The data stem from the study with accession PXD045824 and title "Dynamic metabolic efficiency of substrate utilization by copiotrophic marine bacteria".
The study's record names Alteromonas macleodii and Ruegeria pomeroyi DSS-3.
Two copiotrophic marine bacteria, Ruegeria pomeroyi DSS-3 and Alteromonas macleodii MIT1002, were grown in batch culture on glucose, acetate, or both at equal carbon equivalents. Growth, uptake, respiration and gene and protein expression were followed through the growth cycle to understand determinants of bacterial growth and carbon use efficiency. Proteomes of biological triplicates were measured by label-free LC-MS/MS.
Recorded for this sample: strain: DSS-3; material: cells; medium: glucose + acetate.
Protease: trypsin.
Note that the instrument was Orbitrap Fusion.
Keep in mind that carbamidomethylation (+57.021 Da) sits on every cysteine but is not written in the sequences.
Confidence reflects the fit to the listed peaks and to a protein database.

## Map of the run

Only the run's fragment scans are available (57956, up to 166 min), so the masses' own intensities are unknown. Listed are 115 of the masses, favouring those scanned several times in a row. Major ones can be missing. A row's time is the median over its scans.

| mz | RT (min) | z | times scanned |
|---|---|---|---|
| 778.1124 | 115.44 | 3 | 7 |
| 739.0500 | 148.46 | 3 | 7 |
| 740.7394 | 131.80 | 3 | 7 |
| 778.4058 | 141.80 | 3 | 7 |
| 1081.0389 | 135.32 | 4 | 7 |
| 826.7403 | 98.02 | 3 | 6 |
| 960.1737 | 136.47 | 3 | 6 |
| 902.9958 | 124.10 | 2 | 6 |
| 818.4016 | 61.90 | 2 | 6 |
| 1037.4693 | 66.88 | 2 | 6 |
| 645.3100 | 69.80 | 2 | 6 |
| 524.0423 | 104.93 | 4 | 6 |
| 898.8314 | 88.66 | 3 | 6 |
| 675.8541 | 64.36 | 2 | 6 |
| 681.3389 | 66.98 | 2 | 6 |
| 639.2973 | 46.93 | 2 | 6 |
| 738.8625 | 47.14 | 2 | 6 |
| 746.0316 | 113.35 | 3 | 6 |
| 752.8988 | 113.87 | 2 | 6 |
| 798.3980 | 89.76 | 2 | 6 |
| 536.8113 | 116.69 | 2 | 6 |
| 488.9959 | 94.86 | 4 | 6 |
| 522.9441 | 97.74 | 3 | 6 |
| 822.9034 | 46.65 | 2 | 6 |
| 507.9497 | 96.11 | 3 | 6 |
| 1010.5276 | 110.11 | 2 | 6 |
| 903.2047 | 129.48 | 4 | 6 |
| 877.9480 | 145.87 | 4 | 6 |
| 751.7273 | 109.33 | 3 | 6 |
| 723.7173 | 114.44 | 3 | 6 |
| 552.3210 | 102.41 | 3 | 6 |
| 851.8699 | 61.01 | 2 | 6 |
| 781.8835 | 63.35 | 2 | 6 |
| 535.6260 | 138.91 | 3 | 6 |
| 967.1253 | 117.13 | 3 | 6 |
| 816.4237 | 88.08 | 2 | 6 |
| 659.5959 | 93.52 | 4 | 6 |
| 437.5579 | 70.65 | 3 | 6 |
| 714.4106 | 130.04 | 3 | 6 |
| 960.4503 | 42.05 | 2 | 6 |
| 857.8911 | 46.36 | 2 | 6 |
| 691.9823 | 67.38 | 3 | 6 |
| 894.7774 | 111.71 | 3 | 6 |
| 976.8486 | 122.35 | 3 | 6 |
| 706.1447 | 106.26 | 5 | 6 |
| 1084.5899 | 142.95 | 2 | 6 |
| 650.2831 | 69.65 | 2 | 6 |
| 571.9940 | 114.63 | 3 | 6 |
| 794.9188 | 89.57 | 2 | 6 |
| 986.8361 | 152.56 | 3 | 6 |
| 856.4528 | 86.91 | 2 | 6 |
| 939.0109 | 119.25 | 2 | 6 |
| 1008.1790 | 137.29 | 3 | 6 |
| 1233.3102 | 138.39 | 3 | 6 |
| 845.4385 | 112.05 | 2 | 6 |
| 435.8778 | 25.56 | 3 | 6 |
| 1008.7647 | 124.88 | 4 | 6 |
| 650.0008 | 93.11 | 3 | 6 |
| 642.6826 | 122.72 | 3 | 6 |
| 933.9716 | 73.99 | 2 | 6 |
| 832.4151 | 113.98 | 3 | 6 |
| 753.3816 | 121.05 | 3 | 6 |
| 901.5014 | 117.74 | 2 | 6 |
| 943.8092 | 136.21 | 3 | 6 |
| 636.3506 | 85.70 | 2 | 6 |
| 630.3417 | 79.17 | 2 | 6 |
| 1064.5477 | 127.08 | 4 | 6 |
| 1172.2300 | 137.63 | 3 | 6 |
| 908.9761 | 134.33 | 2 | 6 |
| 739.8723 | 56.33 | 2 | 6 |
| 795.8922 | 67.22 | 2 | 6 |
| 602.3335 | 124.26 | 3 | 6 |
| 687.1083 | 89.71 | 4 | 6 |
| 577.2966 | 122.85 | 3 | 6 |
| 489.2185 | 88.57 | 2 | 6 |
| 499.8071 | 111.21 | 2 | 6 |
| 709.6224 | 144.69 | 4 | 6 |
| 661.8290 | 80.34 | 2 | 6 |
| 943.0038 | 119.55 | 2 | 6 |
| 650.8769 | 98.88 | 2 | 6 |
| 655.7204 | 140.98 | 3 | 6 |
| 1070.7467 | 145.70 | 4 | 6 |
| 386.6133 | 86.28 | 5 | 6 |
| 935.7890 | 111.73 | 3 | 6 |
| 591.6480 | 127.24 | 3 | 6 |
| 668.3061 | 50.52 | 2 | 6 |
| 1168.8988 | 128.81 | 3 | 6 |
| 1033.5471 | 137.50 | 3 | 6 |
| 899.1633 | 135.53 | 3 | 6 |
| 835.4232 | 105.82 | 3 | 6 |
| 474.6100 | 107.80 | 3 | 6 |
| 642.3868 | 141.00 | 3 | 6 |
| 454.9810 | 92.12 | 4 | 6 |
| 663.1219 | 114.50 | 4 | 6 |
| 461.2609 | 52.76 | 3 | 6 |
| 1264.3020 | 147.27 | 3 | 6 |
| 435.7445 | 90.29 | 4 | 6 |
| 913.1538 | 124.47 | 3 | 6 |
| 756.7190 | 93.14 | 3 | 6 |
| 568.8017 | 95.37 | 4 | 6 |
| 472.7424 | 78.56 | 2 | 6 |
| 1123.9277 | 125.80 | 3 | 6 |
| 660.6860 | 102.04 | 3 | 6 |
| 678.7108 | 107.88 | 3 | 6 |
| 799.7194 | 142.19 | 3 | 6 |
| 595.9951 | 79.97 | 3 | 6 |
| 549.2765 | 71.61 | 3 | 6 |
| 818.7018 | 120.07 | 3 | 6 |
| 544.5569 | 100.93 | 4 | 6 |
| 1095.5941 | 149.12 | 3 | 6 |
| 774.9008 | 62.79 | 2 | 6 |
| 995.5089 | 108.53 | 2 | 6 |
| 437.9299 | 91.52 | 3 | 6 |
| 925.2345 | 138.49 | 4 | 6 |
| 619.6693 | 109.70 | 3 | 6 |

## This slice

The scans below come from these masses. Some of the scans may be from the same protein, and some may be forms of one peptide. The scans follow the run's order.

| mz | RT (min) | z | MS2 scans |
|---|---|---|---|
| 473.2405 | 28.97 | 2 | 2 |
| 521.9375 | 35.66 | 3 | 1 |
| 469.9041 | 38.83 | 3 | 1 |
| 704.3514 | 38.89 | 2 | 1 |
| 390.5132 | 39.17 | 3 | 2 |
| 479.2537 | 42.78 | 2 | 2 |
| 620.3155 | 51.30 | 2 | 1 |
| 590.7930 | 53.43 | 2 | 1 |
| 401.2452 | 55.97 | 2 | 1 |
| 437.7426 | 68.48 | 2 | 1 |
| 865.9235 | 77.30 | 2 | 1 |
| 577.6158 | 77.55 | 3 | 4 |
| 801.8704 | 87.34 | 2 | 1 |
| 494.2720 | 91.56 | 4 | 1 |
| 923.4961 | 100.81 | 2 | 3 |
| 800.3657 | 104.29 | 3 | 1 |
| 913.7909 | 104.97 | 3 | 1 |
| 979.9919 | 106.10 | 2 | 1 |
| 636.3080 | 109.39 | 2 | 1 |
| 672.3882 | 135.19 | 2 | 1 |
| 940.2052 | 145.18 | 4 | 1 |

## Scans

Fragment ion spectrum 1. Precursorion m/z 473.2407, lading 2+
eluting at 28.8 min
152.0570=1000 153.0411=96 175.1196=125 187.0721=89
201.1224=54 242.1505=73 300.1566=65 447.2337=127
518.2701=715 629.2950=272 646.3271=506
Putative peptide: ADLQASGQR (99%)
From: DNA-binding protein, putative (SPO1265, Q5LTZ5)
Identified fragments: 175.12 y1 | 187.07 b2 | 242.15 int. LQ | 300.16 b3 | 447.23 y4 | 518.27 y5 | 646.33 y6

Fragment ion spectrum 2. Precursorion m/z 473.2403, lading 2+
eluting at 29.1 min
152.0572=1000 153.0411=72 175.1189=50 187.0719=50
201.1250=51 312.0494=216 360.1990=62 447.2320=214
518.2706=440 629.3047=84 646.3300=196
Same precursor as scan 1 and at about the same time. Recurring here: that scan's b2, y1, y4, y5 and y6.
Putative peptide: ADLQASGQR (99%)
From: DNA-binding protein, putative (SPO1265, Q5LTZ5)
Identified fragments: 175.12 y1 | 187.07 b2 | 360.20 y3 | 447.23 y4 | 518.27 y5 | 629.30 y6-NH3 | 646.33 y6

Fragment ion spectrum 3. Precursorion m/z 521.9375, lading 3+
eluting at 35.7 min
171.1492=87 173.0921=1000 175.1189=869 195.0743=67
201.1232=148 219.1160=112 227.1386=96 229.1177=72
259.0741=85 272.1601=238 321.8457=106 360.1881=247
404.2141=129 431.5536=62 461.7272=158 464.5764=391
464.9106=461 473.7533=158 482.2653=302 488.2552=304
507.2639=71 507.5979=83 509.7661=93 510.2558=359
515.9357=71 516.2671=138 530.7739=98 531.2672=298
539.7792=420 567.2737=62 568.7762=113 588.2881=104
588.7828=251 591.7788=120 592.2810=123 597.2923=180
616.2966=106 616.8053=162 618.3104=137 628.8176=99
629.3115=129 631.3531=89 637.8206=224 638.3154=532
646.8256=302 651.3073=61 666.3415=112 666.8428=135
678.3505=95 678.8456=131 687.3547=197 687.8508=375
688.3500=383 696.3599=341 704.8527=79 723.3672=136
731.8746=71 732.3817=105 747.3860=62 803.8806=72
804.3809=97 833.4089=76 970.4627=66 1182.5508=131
Putative peptide: TAVVDDRGQAGYRR (99%)
From: Peptidoglycan binding protein, putative (SPO1929, Q5LS41)
Identified fragments: 173.09 b2 | 175.12 y1 | 272.16 b3 | 404.21 y7²⁺ | 431.55 y11³⁺ | 464.58 y12³⁺ | 464.91 y12³⁺+i | 473.75 y8-NH3²⁺ | 482.27 y8²⁺ | 488.26 y13³⁺ | 515.94 p-H2O³⁺ | 516.27 p-NH3³⁺ | 530.77 y9-H2O²⁺ | 531.27 y9-NH3²⁺ | 539.78 y9²⁺ | 588.29 y10-H2O²⁺ | 588.78 y10-NH3²⁺ | 597.29 y10²⁺ | 637.82 y11-H2O²⁺ | 638.32 y11-NH3²⁺ | 646.83 y11²⁺ | 687.35 y12-H2O²⁺ | 687.85 y12-NH3²⁺ | 688.35 y12-NH3²⁺+i | 696.36 y12²⁺ | 723.37 y13-NH3²⁺ | 731.87 y13²⁺ | 732.38 y13²⁺+i

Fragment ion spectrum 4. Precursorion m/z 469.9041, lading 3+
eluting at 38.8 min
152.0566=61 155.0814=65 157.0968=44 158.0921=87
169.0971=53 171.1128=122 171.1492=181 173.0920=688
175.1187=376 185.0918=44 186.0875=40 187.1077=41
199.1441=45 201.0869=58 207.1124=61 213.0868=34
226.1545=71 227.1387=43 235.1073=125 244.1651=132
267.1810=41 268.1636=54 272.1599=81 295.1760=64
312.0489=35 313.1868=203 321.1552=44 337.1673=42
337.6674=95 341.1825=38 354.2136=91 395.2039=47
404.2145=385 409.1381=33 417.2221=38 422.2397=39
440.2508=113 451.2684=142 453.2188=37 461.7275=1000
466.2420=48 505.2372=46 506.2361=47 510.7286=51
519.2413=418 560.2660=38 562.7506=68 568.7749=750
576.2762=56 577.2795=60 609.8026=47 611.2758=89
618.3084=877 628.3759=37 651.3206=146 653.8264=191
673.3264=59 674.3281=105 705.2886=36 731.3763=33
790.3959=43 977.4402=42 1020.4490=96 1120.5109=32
Compared with scan 3, this peptide measures about 156.10 Da lighter. Shared peaks include scan 3's b2, b3 and y1. Moved by the same mass, divided by the ion's charge: scan 3's y8²⁺ to 404.21 (y7²⁺ here), y9²⁺ to 461.73 (y8²⁺ here), y10²⁺ to 519.24 (y9²⁺ here), y11²⁺ to 568.77 (y10²⁺ here), y12²⁺ to 618.31 (y11²⁺ here).
Putative peptide: TAVVDDRGQAGYR (99%)
From: Peptidoglycan binding protein, putative (SPO1929, Q5LS41)
Identified fragments: 155.08 b2-H2O | 158.09 y1-NH3 | 171.11 int. AV | 171.15 int. VV-CO | 173.09 b2 | 175.12 y1 | 186.09 int. GQ | 199.14 int. VV | 244.17 a3 | 272.16 b3 | 321.16 y2-NH3 | 395.20 y3 | 404.21 y7²⁺ | 453.22 y8-NH3²⁺ | 461.73 y8²⁺ | 466.24 y4 | 510.73 y9-NH3²⁺ | 519.24 y9²⁺ | 560.27 y10-NH3²⁺ | 568.77 y10²⁺ | 609.80 y11-NH3²⁺ | 618.31 y11²⁺ | 651.32 y6 | 653.83 y12²⁺ | 790.40 y7-NH3 | 1020.45 y9-NH3

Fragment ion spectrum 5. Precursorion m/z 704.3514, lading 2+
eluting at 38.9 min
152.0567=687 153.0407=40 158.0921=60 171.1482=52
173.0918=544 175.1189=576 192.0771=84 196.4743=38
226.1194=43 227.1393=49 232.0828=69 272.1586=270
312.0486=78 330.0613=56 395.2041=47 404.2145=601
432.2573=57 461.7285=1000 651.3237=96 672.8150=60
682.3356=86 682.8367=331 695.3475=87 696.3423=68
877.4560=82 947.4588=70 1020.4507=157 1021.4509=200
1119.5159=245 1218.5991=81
The same neutral mass as scan 4, at another charge and at about the same time. The peaks in common include that scan's b2, b3, y1, y3, y6, y7²⁺ and y8²⁺.
Putative peptide: TAVVDDRGQAGYR (99%)
From: Peptidoglycan binding protein, putative (SPO1929, Q5LS41)
Identified fragments: 158.09 y1-NH3 | 173.09 b2 | 175.12 y1 | 272.16 b3 | 395.20 y3 | 404.21 y7²⁺ | 461.73 y8²⁺ | 651.32 y6 | 695.35 p-H2O²⁺ | 1020.45 y9-NH3 | 1021.45 y9-NH3+i | 1119.52 y10-NH3

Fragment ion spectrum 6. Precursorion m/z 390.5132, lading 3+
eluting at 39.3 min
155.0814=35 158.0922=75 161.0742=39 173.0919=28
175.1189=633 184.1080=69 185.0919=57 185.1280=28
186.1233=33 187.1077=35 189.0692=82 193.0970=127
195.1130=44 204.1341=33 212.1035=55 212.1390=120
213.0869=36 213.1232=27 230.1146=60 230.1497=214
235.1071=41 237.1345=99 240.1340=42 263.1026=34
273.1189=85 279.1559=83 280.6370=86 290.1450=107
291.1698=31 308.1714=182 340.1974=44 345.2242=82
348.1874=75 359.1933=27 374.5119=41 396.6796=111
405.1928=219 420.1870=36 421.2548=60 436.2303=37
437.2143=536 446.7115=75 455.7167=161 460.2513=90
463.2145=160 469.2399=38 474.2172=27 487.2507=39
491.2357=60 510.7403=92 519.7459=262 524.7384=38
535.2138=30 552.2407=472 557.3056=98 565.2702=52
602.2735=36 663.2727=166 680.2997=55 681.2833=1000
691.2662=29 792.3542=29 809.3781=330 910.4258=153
Putative peptide: MGATKEDFDR (99%)
From: Glutathione reductase (gor, Q5LTT4)
Identified fragments: 155.08 int. AT-H2O | 158.09 y1-NH3 | 161.07 a2 | 173.09 int. AT | 175.12 y1 | 189.07 b2 | 212.10 int. GAT-H2O | 212.14 int. TK-H2O | 230.11 int. GAT | 230.15 int. TK | 235.11 int. DF-CO | 263.10 int. DF | 273.12 y2-NH3 | 290.15 y2 | 359.19 int. TKE | 396.68 y6-NH3²⁺ | 405.19 y6²⁺ | 420.19 y3-NH3 | 437.21 y3 | 446.71 y7-H2O²⁺ | 455.72 y7²⁺ | 474.22 int. TKED | 491.24 y8²⁺ | 510.74 y9-H2O²⁺ | 519.75 y9²⁺ | 535.21 y4-NH3 | 552.24 y4 | 663.27 y5-H2O | 681.28 y5 | 792.35 y6-NH3 | 809.38 y6 | 910.43 y7

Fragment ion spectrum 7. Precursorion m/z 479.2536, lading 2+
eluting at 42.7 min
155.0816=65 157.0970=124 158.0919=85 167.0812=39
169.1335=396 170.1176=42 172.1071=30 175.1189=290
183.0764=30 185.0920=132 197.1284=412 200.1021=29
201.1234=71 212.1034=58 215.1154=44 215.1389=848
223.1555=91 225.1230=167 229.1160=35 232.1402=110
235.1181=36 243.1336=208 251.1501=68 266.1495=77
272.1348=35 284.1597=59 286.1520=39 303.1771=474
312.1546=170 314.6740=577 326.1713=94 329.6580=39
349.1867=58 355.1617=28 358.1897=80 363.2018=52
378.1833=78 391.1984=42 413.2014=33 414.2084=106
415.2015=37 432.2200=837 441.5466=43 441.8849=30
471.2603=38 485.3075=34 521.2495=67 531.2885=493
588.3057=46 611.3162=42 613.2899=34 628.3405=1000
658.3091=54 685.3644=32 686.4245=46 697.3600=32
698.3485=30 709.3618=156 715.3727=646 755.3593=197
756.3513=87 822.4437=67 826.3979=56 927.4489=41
Putative peptide: ELSPVEAGR (99%)
From: Ribosomal protein L11 methyltransferase (prmA, Q5LNT3)
Identified fragments: 157.10 int. SP-CO | 158.09 y1-NH3 | 167.08 int. SP-H2O | 169.13 int. PV-CO | 175.12 y1 | 185.09 int. SP | 197.13 int. PV | 201.12 int. LS | 215.12 y2-NH3 | 215.14 a2 | 225.12 b2-H2O | 229.12 int. VE | 232.14 y2 | 243.13 b2 | 266.15 y5²⁺ | 284.16 int. SPV | 286.15 y3-NH3 | 303.18 y3 | 312.15 b3-H2O | 314.67 y6²⁺ | 326.17 int. PVE | 349.19 y7-H2O²⁺ | 358.19 y7²⁺ | 413.20 int. SPVE | 414.21 y4-H2O | 432.22 y4 | 531.29 y5 | 611.32 y6-NH3 | 628.34 y6 | 697.36 y7-H2O | 698.35 y7-NH3 | 715.37 y7
Looks chimeric with: IPGGPSTAPHNMTR, charge 3, m/z 479.24; its peaks: 521.25 y4 | 658.31 y5 | 755.36 y6 | 826.40 y7 | 927.45 y8

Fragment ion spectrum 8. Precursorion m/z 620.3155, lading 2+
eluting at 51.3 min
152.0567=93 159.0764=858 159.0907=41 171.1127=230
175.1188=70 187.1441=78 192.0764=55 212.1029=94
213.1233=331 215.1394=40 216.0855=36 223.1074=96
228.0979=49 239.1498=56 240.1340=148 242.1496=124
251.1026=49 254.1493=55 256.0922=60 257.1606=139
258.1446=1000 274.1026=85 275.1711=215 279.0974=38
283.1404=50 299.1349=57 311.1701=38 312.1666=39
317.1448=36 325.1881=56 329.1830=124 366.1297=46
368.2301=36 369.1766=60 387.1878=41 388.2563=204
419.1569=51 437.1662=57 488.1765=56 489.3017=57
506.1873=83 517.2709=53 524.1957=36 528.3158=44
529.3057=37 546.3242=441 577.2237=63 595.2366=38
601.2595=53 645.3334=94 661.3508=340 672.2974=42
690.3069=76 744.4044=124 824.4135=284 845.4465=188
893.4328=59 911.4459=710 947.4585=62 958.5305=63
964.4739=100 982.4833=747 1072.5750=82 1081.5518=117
Putative peptide: SAVASYDGTLQK (99%)
From: Peptidoglycan binding protein, putative (SPO1929, Q5LS41)
Identified fragments: 159.08 b2 | 171.11 int. AV | 187.14 int. TL-CO | 215.14 int. TL | 223.11 int. SY-CO | 240.13 b3-H2O | 242.15 int. LQ | 251.10 int. SY | 256.09 int. DGT-H2O | 257.16 y2-H2O | 258.14 b3 | 274.10 int. DGT | 275.17 y2 | 279.10 int. YD | 311.17 b4-H2O | 329.18 b4 | 366.13 int. SYD | 387.19 int. DGTL | 388.26 y3 | 437.17 int. ASYD | 489.30 y4 | 528.32 y5-H2O | 546.32 y5 | 661.35 y6 | 824.41 y7 | 893.43 y8-H2O | 911.45 y8 | 964.47 y9-H2O | 982.48 y9 | 1081.55 y10
Looks chimeric with: APNLTVQSTPGR, charge 2, m/z 620.84; its peaks: 175.12 y1 | 283.14 b3 | 517.27 y5 | 645.33 y6 | 744.40 y7 | 845.45 y8 | 958.53 y9 | 1072.58 y10

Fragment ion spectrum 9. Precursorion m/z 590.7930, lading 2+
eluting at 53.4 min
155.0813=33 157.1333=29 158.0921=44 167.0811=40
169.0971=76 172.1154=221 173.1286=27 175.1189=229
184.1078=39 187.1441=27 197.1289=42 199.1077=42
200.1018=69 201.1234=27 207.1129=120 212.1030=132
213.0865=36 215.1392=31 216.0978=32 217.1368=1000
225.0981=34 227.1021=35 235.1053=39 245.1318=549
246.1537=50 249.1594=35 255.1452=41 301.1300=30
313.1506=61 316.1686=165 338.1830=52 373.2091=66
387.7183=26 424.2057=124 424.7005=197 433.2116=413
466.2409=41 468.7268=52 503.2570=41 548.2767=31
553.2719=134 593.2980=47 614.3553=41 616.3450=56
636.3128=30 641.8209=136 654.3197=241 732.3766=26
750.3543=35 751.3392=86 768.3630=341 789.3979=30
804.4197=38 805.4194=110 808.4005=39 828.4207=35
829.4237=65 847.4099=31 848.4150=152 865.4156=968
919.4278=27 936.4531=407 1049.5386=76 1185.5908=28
Putative peptide: MLAPNTSQYR (99%)
From: Peptidoglycan binding protein, putative (SPO1929, Q5LS41)
Identified fragments: 158.09 y1-NH3 | 169.10 int. AP | 175.12 y1 | 184.11 int. PN-CO | 212.10 int. PN | 216.10 int. NT | 217.14 a2 | 245.13 b2 | 313.15 int. PNT | 316.17 b3 | 338.18 y2 | 424.21 y7-H2O²⁺ | 424.70 y7-NH3²⁺ | 433.21 y7²⁺ | 466.24 y3 | 468.73 y8²⁺ | 553.27 y4 | 636.31 y5-H2O | 654.32 y5 | 750.35 y6-H2O | 751.34 y6-NH3 | 768.36 y6 | 847.41 y7-H2O | 865.42 y7 | 919.43 y8-NH3 | 936.45 y8 | 1049.54 y9

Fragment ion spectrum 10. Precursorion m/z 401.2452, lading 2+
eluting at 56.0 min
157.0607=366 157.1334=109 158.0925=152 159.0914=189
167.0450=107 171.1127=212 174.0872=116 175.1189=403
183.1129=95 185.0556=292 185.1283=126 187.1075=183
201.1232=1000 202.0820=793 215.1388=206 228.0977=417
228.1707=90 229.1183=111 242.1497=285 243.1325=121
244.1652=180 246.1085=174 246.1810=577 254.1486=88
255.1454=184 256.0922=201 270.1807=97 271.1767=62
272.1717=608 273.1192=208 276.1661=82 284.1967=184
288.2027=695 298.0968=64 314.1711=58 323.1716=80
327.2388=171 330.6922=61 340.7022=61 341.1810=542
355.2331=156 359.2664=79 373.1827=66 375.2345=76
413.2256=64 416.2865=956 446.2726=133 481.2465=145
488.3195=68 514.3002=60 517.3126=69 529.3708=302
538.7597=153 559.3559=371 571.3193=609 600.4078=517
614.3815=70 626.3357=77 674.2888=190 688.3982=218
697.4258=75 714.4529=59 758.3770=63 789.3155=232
Putative peptide: SNALGLVK (99%)
From: Peptidoglycan binding protein, putative (SPO1929, Q5LS41)
Identified fragments: 174.09 a2 | 185.06 b2-NH3 | 202.08 b2 | 228.17 y2-H2O | 242.15 int. ALG | 246.18 y2 | 256.09 b3-NH3 | 270.18 int. GLV | 273.12 b3 | 284.20 int. LGL | 355.23 int. ALGL | 359.27 y3 | 416.29 y4 | 529.37 y5 | 600.41 y6 | 697.43 y7-NH3 | 714.45 y7

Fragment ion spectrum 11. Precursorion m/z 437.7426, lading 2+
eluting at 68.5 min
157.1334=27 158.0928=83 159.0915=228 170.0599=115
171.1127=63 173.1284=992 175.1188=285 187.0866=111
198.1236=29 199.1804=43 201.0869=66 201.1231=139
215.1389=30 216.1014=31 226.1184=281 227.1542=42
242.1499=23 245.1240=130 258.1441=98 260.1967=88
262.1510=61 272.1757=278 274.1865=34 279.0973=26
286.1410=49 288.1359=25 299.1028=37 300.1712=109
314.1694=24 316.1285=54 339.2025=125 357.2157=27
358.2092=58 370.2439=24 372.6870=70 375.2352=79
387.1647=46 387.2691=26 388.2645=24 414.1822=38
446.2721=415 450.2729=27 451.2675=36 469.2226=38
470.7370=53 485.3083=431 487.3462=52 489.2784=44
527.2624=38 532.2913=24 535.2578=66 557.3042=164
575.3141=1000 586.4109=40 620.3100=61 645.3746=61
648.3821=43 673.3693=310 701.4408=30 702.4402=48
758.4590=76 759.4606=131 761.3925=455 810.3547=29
Putative peptide: IWEALSR (99%)
From: Peptidoglycan binding protein, putative (SPO1929, Q5LS41)
Identified fragments: 158.09 y1-NH3 | 159.09 imm. W | 173.13 int. LS-CO | 175.12 y1 | 201.09 int. EA | 201.12 int. LS | 245.12 y2-NH3 | 262.15 y2 | 272.18 a2 | 288.14 int. WE-CO | 300.17 b2 | 314.17 int. EAL | 316.13 int. WE | 358.21 y3-NH3 | 372.69 y6-NH3²⁺ | 375.24 y3 | 387.16 int. WEA | 446.27 y4 | 557.30 y5-H2O | 575.31 y5 | 761.39 y6

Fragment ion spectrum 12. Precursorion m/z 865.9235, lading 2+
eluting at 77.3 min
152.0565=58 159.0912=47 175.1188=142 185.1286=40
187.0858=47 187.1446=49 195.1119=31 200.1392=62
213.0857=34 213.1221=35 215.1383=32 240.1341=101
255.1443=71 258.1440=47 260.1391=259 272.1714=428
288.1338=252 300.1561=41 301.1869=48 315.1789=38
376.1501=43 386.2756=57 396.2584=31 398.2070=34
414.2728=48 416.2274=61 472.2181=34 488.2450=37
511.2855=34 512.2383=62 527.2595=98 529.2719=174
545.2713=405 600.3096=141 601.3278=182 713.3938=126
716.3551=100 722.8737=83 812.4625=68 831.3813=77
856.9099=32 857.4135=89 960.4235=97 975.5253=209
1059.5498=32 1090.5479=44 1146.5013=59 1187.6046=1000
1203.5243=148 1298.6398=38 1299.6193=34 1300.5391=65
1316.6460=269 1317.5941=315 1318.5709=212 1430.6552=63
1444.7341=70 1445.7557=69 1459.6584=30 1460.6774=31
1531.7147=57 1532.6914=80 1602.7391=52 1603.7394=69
Putative peptide: KATINGWEDDLSEPR (99%)
From: DNA-binding protein, putative (SPO1265, Q5LTZ5)
Identified fragments: 159.09 imm. W | 175.12 y1 | 200.14 b2 | 255.14 y2-NH3 | 272.17 y2 | 301.19 b3 | 386.28 a4 | 396.26 b4-H2O | 414.27 b4 | 488.25 y4 | 511.29 b5-NH3 | 601.33 y5 | 716.36 y6 | 831.38 y7 | 856.91 p-H2O²⁺ | 857.41 p-NH3²⁺ | 960.42 y8 | 1146.50 y9 | 1203.52 y10 | 1300.54 y11-NH3 | 1430.66 y12 | 1459.66 b13 | 1531.71 y13 | 1602.74 y14 | 1603.74 y14+i
Looks chimeric with: TWKEPDYVLAPQER, charge 2, m/z 866.44; its peaks: 288.13 b2 | 416.23 b3 | 529.27 y4 | 545.27 b4 | 600.31 y5 | 713.39 y6 | 812.46 y7 | 975.53 y8 | 1090.55 y9 | 1187.60 y10 | 1316.65 y11 | 1444.73 y12

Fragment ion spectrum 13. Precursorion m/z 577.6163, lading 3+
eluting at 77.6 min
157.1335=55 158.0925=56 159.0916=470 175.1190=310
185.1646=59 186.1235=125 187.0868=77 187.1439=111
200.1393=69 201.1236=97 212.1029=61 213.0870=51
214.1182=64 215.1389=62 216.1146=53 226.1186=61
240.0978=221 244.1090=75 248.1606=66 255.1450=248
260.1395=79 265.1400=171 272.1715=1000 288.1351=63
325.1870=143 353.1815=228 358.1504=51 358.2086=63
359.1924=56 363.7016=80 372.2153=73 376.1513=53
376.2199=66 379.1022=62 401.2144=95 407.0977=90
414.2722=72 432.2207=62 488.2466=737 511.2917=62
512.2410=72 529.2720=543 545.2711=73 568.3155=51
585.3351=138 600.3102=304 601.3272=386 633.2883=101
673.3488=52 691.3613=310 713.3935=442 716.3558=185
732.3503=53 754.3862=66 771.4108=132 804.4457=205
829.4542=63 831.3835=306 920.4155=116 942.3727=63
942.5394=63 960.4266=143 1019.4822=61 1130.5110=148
Same neutral mass as scan 12, at another charge and at about the same time. Recurring here: scan 12's b4, y1, y2, y4, y5, y6, y7 and y8.
Putative peptide: KATINGWEDDLSEPR (99%)
From: DNA-binding protein, putative (SPO1265, Q5LTZ5)
Identified fragments: 158.09 y1-NH3 | 159.09 imm. W | 175.12 y1 | 187.14 int. TI-CO | 200.14 b2 | 201.12 int. LS | 215.14 int. TI | 216.11 int. GW-CO | 244.11 int. GW | 255.15 y2-NH3 | 272.17 y2 | 358.15 int. NGW | 401.21 y3 | 414.27 b4 | 488.25 y4 | 511.29 b5-NH3 | 585.34 b6 | 601.33 y5 | 716.36 y6 | 754.39 b7-NH3 | 771.41 b7 | 831.38 y7 | 960.43 y8 | 1130.51 b10
Looks chimeric with: TWKEPDYVLAPQER, charge 3, m/z 577.96; its peaks: 288.14 b2 | 432.22 y3 | 529.27 y4 | 545.27 b4 | 600.31 y5 | 713.39 y6 | 920.42 b7 | 1019.48 b8

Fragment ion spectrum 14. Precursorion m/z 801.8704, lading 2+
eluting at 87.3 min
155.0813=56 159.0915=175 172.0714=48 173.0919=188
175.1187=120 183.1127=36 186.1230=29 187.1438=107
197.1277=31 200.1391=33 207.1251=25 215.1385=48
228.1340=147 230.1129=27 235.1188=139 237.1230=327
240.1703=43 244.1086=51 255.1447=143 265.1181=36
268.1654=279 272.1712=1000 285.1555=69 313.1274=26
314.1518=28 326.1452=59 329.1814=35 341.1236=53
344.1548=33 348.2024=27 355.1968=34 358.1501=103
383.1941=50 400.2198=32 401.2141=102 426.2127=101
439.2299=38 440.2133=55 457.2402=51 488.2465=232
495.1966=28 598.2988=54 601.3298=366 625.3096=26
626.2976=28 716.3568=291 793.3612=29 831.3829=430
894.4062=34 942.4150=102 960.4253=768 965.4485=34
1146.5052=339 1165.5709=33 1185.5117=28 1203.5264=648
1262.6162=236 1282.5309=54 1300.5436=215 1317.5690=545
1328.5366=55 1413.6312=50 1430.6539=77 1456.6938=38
Relative to scan 13, this peptide measures about 128.10 Da lighter. The peaks in common include that scan's y1, y2, y3, y4, y5, y6, y7 and y8. Moved by the same mass: scan 13's b6 to 457.24 (b5 here).
Putative peptide: ATINGWEDDLSEPR (99%)
From: DNA-binding protein, putative (SPO1265, Q5LTZ5)
Identified fragments: 155.08 b2-H2O | 159.09 imm. W | 172.07 int. NG | 173.09 b2 | 175.12 y1 | 187.14 int. TI-CO | 197.13 int. TI-H2O | 200.14 int. IN-CO | 215.14 int. TI | 228.13 int. IN | 244.11 int. GW | 255.14 y2-NH3 | 268.17 b3-H2O | 272.17 y2 | 285.16 int. ING | 329.18 int. TIN | 358.15 int. NGW | 383.19 b4-NH3 | 400.22 b4 | 401.21 y3 | 439.23 b5-H2O | 440.21 b5-NH3 | 457.24 b5 | 488.25 y4 | 601.33 y5 | 625.31 b6-H2O | 626.30 b6-NH3 | 716.36 y6 | 793.36 p-NH3²⁺ | 831.38 y7 | 942.42 y8-H2O | 960.43 y8 | 1146.51 y9 | 1185.51 b11-NH3 | 1203.53 y10 | 1300.54 y11-NH3 | 1317.57 y11 | 1413.63 y12-NH3 | 1430.65 y12
Looks chimeric with: TYQTSVPHIYATGDVIGHPSLASTSMQQGR, charge 4, m/z 801.39; its peaks: 265.12 b2 | 894.41 y8 | 965.45 y9 | 1262.62 y12 | 1456.69 y14

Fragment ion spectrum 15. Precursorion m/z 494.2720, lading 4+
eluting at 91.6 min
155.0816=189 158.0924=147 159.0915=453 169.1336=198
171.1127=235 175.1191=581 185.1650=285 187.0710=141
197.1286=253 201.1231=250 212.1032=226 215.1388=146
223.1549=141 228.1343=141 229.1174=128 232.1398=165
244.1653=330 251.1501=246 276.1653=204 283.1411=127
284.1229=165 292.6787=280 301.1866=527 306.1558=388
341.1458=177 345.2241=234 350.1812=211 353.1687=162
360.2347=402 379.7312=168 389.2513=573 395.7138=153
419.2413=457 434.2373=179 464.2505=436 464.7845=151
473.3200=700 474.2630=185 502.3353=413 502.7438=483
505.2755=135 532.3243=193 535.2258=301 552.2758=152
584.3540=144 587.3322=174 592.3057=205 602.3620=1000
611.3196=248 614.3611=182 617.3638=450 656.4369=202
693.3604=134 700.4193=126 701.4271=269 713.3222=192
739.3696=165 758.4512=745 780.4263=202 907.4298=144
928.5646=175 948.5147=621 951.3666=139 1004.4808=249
Putative peptide: VPNADHLGLEGLGVELGRK (90%)
From: Glutathione reductase (gor, Q5LTT4)
Identified fragments: 169.13 a2 | 197.13 b2 | 228.13 int. GLG | 283.14 int. PNA | 292.68 y5-H2O²⁺ | 360.23 y3 | 379.73 y7²⁺ | 464.78 y9²⁺ | 473.32 y4 | 535.23 int. PNADH | 552.28 b11²⁺ | 584.35 y5-H2O | 602.36 y5 | 614.36 y12²⁺ | 701.43 y6 | 758.45 y7 | 928.56 y9
Looks chimeric with: IPAHLPAYDILTR, charge 3, m/z 493.95; its peaks: 175.12 y1 | 276.17 y2 | 389.25 y3 | 419.24 b4 | 502.34 y4 | 532.32 b5 | 617.36 y5 | 700.42 b7 | 780.43 y6 | 948.51 y8

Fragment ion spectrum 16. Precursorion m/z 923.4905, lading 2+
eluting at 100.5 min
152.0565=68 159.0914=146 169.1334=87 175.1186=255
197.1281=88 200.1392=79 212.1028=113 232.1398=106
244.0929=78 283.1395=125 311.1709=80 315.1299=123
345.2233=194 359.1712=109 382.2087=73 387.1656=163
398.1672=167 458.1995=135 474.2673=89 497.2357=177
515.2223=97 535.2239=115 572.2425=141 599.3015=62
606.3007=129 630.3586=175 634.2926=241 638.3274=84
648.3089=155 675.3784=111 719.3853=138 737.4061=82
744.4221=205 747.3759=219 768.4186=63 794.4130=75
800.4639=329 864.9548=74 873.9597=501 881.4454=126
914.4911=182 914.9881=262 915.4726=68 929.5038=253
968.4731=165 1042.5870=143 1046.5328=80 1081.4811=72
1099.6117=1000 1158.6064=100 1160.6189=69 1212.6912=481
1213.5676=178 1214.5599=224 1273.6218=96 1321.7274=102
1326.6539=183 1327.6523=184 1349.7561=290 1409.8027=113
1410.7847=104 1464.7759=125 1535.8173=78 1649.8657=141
Relative to scan 15, the neutral mass is about 128.09 Da lighter. Recurring here: that scan's b2. Moved by the same mass: scan 15's y3 to 232.14 (y2 here), y4 to 345.22 (y3 here), y5 to 474.27 (y4 here), y7 to 630.36 (y6 here), y9 to 800.46 (y8 here).
Putative peptide: VPNADHLGLEGLGVELGR (99%)
From: Glutathione reductase (gor, Q5LTT4)
Identified fragments: 169.13 a2 | 175.12 y1 | 197.13 b2 | 212.10 int. PN | 232.14 y2 | 283.14 int. PNA | 311.17 b3 | 345.22 y3 | 382.21 b4 | 398.17 int. PNAD | 474.27 y4 | 497.24 b5 | 535.22 int. PNADH | 606.30 a6 | 630.36 y6 | 634.29 b6 | 648.31 int. PNADHL | 675.38 y13²⁺ | 719.39 a7 | 747.38 b7 | 768.42 y15²⁺ | 800.46 y8 | 864.95 y17-H2O²⁺ | 873.96 y17²⁺ | 914.49 p-H2O²⁺ | 914.99 p-NH3²⁺ | 929.50 y9 | 1042.59 y10 | 1046.53 b10 | 1099.61 y11 | 1212.69 y12 | 1349.76 y13 | 1464.78 y14 | 1535.82 y15 | 1649.87 y16

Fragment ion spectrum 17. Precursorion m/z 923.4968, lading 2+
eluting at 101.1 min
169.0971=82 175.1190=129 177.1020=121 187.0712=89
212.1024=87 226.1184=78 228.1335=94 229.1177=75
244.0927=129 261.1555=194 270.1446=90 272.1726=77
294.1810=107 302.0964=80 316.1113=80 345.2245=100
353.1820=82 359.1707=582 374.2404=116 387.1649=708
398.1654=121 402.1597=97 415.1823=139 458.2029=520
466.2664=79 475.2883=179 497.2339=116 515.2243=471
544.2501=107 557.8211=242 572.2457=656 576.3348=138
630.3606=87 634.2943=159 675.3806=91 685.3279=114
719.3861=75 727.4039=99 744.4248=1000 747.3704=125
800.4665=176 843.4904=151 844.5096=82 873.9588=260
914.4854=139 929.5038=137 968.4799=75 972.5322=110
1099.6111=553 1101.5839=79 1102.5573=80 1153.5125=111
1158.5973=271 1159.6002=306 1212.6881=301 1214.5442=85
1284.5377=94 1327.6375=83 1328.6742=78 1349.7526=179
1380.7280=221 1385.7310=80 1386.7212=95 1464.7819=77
Same precursor as scan 16. Recurring here: scan 16's y8, y9, y11, y12, y13, y13²⁺, y14 and y17²⁺.
Putative peptide: VPNADHLGLEGLGVELGR (99%)
From: Glutathione reductase (gor, Q5LTT4)
Identified fragments: 175.12 y1 | 228.13 int. GLG | 345.22 y3 | 398.17 int. PNAD | 497.23 b5 | 630.36 y6 | 634.29 b6 | 675.38 y13²⁺ | 800.47 y8 | 873.96 y17²⁺ | 914.49 p-H2O²⁺ | 929.50 y9 | 1099.61 y11 | 1212.69 y12 | 1349.75 y13 | 1464.78 y14

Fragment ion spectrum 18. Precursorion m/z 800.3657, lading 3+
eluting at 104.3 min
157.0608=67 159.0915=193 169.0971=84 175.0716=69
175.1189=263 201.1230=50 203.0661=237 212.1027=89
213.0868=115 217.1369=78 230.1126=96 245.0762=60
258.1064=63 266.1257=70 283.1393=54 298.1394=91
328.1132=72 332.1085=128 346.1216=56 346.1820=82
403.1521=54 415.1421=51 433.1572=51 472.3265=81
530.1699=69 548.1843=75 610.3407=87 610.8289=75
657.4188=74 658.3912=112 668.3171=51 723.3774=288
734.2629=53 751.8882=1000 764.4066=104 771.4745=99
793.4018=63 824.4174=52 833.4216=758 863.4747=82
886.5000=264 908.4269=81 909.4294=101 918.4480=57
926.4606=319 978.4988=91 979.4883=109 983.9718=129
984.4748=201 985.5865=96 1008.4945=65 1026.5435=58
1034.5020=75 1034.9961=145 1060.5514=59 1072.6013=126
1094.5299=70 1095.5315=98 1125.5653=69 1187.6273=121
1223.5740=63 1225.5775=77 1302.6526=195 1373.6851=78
Putative peptide: SDETDWYGPEAATFGDRLAAAR (90%)
From: DNA-binding protein, putative (SPO1265, Q5LTZ5)
Identified fragments: 159.09 imm. W | 175.07 a2 | 175.12 y1 | 203.07 b2 | 245.08 int. DE | 298.14 int. PEA | 328.11 int. DET-H2O | 332.11 b3 | 346.12 int. DET | 415.14 b4-H2O | 433.16 b4 | 530.17 b5-H2O | 548.18 b5 | 657.42 y6 | 723.38 y14²⁺ | 734.26 b6 | 751.89 y15²⁺ | 824.42 y16-H2O²⁺ | 833.42 y16²⁺ | 926.46 y17²⁺ | 983.97 y18²⁺ | 984.47 y18²⁺+i | 1034.50 y19²⁺ | 1035.00 y19²⁺+i | 1060.55 y10-NH3

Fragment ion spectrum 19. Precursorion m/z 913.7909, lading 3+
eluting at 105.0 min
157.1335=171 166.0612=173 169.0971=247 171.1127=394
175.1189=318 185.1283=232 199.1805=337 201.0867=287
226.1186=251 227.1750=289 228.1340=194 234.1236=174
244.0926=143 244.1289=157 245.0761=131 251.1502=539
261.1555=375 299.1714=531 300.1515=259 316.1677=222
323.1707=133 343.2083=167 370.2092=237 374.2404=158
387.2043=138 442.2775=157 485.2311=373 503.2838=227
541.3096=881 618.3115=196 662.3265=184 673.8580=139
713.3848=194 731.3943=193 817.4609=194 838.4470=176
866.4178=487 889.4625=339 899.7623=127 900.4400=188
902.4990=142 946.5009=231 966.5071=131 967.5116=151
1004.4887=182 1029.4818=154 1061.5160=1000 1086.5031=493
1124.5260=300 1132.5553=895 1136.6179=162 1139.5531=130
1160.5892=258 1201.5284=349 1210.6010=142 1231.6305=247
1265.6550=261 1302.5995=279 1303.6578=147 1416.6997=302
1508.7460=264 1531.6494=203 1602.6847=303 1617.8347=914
Putative peptide: AVQAFQLAHGLEADGVAGDGTLDEINK (99%)
From: Peptidoglycan binding protein, putative (SPO1929, Q5LS41)
Identified fragments: 171.11 b2 | 228.13 int. GVA | 244.09 int. ADG | 244.13 y2-NH3 | 261.16 y2 | 299.17 b3 | 370.21 b4 | 374.24 y3 | 503.28 y4 | 618.31 y5 | 713.38 y6-H2O | 731.39 y6 | 889.46 y8 | 966.51 b9 | 967.51 b9+i | 1004.49 y9 | 1061.52 y10 | 1132.56 y11 | 1136.62 b11 | 1231.63 y12 | 1265.66 b12 | 1508.75 b15

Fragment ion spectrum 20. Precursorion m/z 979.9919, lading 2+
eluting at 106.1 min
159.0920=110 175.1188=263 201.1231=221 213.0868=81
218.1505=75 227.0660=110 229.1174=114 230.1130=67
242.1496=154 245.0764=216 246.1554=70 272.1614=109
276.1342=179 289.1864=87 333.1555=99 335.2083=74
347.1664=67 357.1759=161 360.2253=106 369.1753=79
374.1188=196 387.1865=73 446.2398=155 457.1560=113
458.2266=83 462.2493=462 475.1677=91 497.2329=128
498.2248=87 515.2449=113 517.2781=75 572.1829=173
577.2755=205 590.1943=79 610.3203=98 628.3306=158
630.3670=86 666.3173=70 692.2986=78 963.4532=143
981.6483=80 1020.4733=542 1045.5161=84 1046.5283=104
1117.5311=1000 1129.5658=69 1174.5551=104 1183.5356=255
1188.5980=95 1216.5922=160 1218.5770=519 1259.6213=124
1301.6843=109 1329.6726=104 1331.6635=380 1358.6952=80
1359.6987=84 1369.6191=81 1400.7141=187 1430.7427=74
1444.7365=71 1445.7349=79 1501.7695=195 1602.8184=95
Putative peptide: DLQTGLLTPSQIDDGMVR (99%)
From: Peptidoglycan binding protein, putative (SPO1929, Q5LS41)
Identified fragments: 175.12 y1 | 201.12 a2 | 229.12 b2 | 230.11 int. QT | 242.15 int. LQ | 272.16 int. TGL | 357.18 b3 | 458.23 b4 | 462.25 y4 | 497.23 b5-H2O | 498.22 b5-NH3 | 515.24 b5 | 577.28 y5 | 610.32 b6-H2O | 628.33 b6 | 692.30 y6 | 1020.47 y9 | 1117.53 y10 | 1218.58 y11 | 1331.66 y12 | 1444.74 y13 | 1445.73 y13+i | 1501.77 y14 | 1602.82 y15

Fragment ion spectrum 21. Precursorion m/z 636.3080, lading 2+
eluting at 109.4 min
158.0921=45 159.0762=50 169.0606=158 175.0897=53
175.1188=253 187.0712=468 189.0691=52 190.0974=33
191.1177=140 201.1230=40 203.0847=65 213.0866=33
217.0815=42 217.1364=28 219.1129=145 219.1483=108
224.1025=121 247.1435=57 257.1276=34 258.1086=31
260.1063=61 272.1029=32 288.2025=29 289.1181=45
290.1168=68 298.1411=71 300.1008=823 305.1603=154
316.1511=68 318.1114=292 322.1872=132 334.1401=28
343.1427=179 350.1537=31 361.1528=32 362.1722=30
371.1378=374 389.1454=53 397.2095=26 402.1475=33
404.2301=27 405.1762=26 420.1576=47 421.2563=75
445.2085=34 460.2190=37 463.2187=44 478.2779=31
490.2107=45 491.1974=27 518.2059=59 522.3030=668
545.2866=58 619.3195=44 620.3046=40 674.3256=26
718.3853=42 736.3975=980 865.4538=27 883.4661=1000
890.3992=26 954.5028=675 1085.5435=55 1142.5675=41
Putative peptide: EGMAFVDTVFR (99%)
From: Glutathione reductase (gor, Q5LTT4)
Identified fragments: 158.09 y1-NH3 | 159.08 a2 | 169.06 b2-H2O | 175.09 int. MA-CO | 175.12 y1 | 187.07 b2 | 189.07 int. GM | 191.12 int. AF-CO | 201.12 int. TV | 203.08 int. MA | 217.08 int. DT | 219.11 int. AF | 219.15 int. FV-CO | 247.14 int. FV | 260.11 int. GMA | 290.12 a3 | 298.14 int. VDT-H2O | 300.10 b3-H2O | 305.16 y2-NH3 | 316.15 int. VDT | 318.11 b3 | 322.19 y2 | 350.15 int. MAF | 361.15 a4 | 362.17 int. FVD | 371.14 b4-H2O | 389.15 b4 | 404.23 y3-NH3 | 421.26 y3 | 463.22 int. FVDT | 518.21 b5-H2O | 522.30 y4 | 619.32 y5-H2O | 620.30 y5-NH3 | 718.39 y6-H2O | 736.40 y6 | 865.45 y7-H2O | 883.47 y7 | 954.50 y8 | 1085.54 y9 | 1142.57 y10

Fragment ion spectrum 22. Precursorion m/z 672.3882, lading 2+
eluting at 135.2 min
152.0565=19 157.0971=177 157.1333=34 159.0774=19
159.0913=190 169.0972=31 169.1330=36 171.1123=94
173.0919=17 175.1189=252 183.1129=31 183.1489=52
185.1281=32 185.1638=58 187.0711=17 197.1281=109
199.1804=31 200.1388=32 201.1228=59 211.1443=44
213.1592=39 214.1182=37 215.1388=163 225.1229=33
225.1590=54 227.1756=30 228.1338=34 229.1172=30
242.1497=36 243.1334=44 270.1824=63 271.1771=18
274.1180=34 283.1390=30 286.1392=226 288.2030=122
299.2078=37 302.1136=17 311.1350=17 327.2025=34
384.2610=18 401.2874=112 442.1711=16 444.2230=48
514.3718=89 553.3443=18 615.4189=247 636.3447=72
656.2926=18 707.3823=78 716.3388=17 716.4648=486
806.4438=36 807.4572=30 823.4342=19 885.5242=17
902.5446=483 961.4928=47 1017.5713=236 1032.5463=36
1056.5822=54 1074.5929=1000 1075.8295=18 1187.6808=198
Putative peptide: GVIGDWTTLLLR (99%)
From: Ribosomal protein L11 methyltransferase (prmA, Q5LNT3)
Identified fragments: 157.10 b2 | 159.09 imm. W | 171.11 int. IG | 175.12 y1 | 185.16 int. VI-CO | 197.13 int. TL-H2O | 199.18 int. LL-CO | 213.16 int. VI | 215.14 int. TL | 227.18 int. LL | 270.18 b3 | 271.18 y2-NH3 | 274.12 int. DW-CO | 286.14 int. IGD | 288.20 y2 | 299.21 a4 | 302.11 int. DW | 327.20 b4 | 384.26 y3-NH3 | 401.29 y3 | 514.37 y4 | 615.42 y5 | 716.46 y6 | 885.52 y7-NH3 | 902.54 y7 | 1017.57 y8 | 1056.58 b10 | 1074.59 y9 | 1187.68 y10

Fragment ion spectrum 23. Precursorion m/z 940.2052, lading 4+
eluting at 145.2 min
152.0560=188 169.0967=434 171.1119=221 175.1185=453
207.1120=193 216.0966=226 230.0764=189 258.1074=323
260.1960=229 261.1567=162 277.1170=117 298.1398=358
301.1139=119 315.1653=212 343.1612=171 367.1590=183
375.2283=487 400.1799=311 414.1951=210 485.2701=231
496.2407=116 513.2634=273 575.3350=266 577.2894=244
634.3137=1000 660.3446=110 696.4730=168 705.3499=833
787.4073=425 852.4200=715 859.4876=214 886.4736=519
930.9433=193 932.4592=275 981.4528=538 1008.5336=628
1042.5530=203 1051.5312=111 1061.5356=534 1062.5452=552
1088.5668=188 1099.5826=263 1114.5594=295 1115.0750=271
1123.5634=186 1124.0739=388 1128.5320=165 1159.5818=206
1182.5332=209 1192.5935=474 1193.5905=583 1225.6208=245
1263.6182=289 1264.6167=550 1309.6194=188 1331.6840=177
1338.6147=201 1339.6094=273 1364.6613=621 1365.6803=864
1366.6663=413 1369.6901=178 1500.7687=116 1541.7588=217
Putative peptide: no peptide assigned

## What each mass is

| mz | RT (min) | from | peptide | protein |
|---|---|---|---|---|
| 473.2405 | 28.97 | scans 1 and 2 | ADLQASGQR | DNA-binding protein, putative (Q5LTZ5) |
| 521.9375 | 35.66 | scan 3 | TAVVDDRGQAGYRR | Peptidoglycan binding protein, putative (Q5LS41) |
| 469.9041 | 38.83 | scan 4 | TAVVDDRGQAGYR | Peptidoglycan binding protein, putative (Q5LS41) |
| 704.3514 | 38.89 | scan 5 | TAVVDDRGQAGYR | Peptidoglycan binding protein, putative (Q5LS41) |
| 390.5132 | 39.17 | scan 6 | MGATKEDFDR | gor |
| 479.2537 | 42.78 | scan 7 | ELSPVEAGR | prmA |
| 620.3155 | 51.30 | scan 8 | SAVASYDGTLQK | Peptidoglycan binding protein, putative (Q5LS41) |
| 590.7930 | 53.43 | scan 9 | MLAPNTSQYR | Peptidoglycan binding protein, putative (Q5LS41) |
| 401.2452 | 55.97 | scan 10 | SNALGLVK | Peptidoglycan binding protein, putative (Q5LS41) |
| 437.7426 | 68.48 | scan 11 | IWEALSR | Peptidoglycan binding protein, putative (Q5LS41) |
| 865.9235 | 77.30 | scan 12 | KATINGWEDDLSEPR | DNA-binding protein, putative (Q5LTZ5) |
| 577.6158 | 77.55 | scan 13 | KATINGWEDDLSEPR | DNA-binding protein, putative (Q5LTZ5) |
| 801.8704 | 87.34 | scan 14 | ATINGWEDDLSEPR | DNA-binding protein, putative (Q5LTZ5) |
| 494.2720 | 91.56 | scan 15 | VPNADHLGLEGLGVELGRK | gor |
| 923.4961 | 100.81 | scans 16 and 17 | VPNADHLGLEGLGVELGR | gor |
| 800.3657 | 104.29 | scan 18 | SDETDWYGPEAATFGDRLAAAR | DNA-binding protein, putative (Q5LTZ5) |
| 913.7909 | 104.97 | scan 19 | AVQAFQLAHGLEADGVAGDGTLDEINK | Peptidoglycan binding protein, putative (Q5LS41) |
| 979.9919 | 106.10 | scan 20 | DLQTGLLTPSQIDDGMVR | Peptidoglycan binding protein, putative (Q5LS41) |
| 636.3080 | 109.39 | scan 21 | EGMAFVDTVFR | gor |
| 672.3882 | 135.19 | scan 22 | GVIGDWTTLLLR | prmA |
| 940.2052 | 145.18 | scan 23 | unlabelled | - |

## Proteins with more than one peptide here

- Scans 1, 2, 12, 13, 14 and 18: 4 peptides of DNA-binding protein, putative (SPO1265, Q5LTZ5). These scans cover residues 2-23, 41-55 and 106-114 of its 130 residues.
- Scans 3, 4, 5, 8, 9, 10, 11, 19 and 20: 8 peptides of Peptidoglycan binding protein, putative (SPO1929, Q5LS41). These scans cover residues 130-147, 172-181, 233-271, 410-417, 499-512 and 521-527 of its 537 residues.
- Scans 6, 15, 16, 17 and 21: 4 peptides of Glutathione reductase (gor, Q5LTT4). These scans cover residues 264-282, 317-327 and 421-430 of its 452 residues.
- Scans 7 and 22: 2 peptides of Ribosomal protein L11 methyltransferase (prmA, Q5LNT3). These scans cover residues 89-97 and 276-287 of its 292 residues.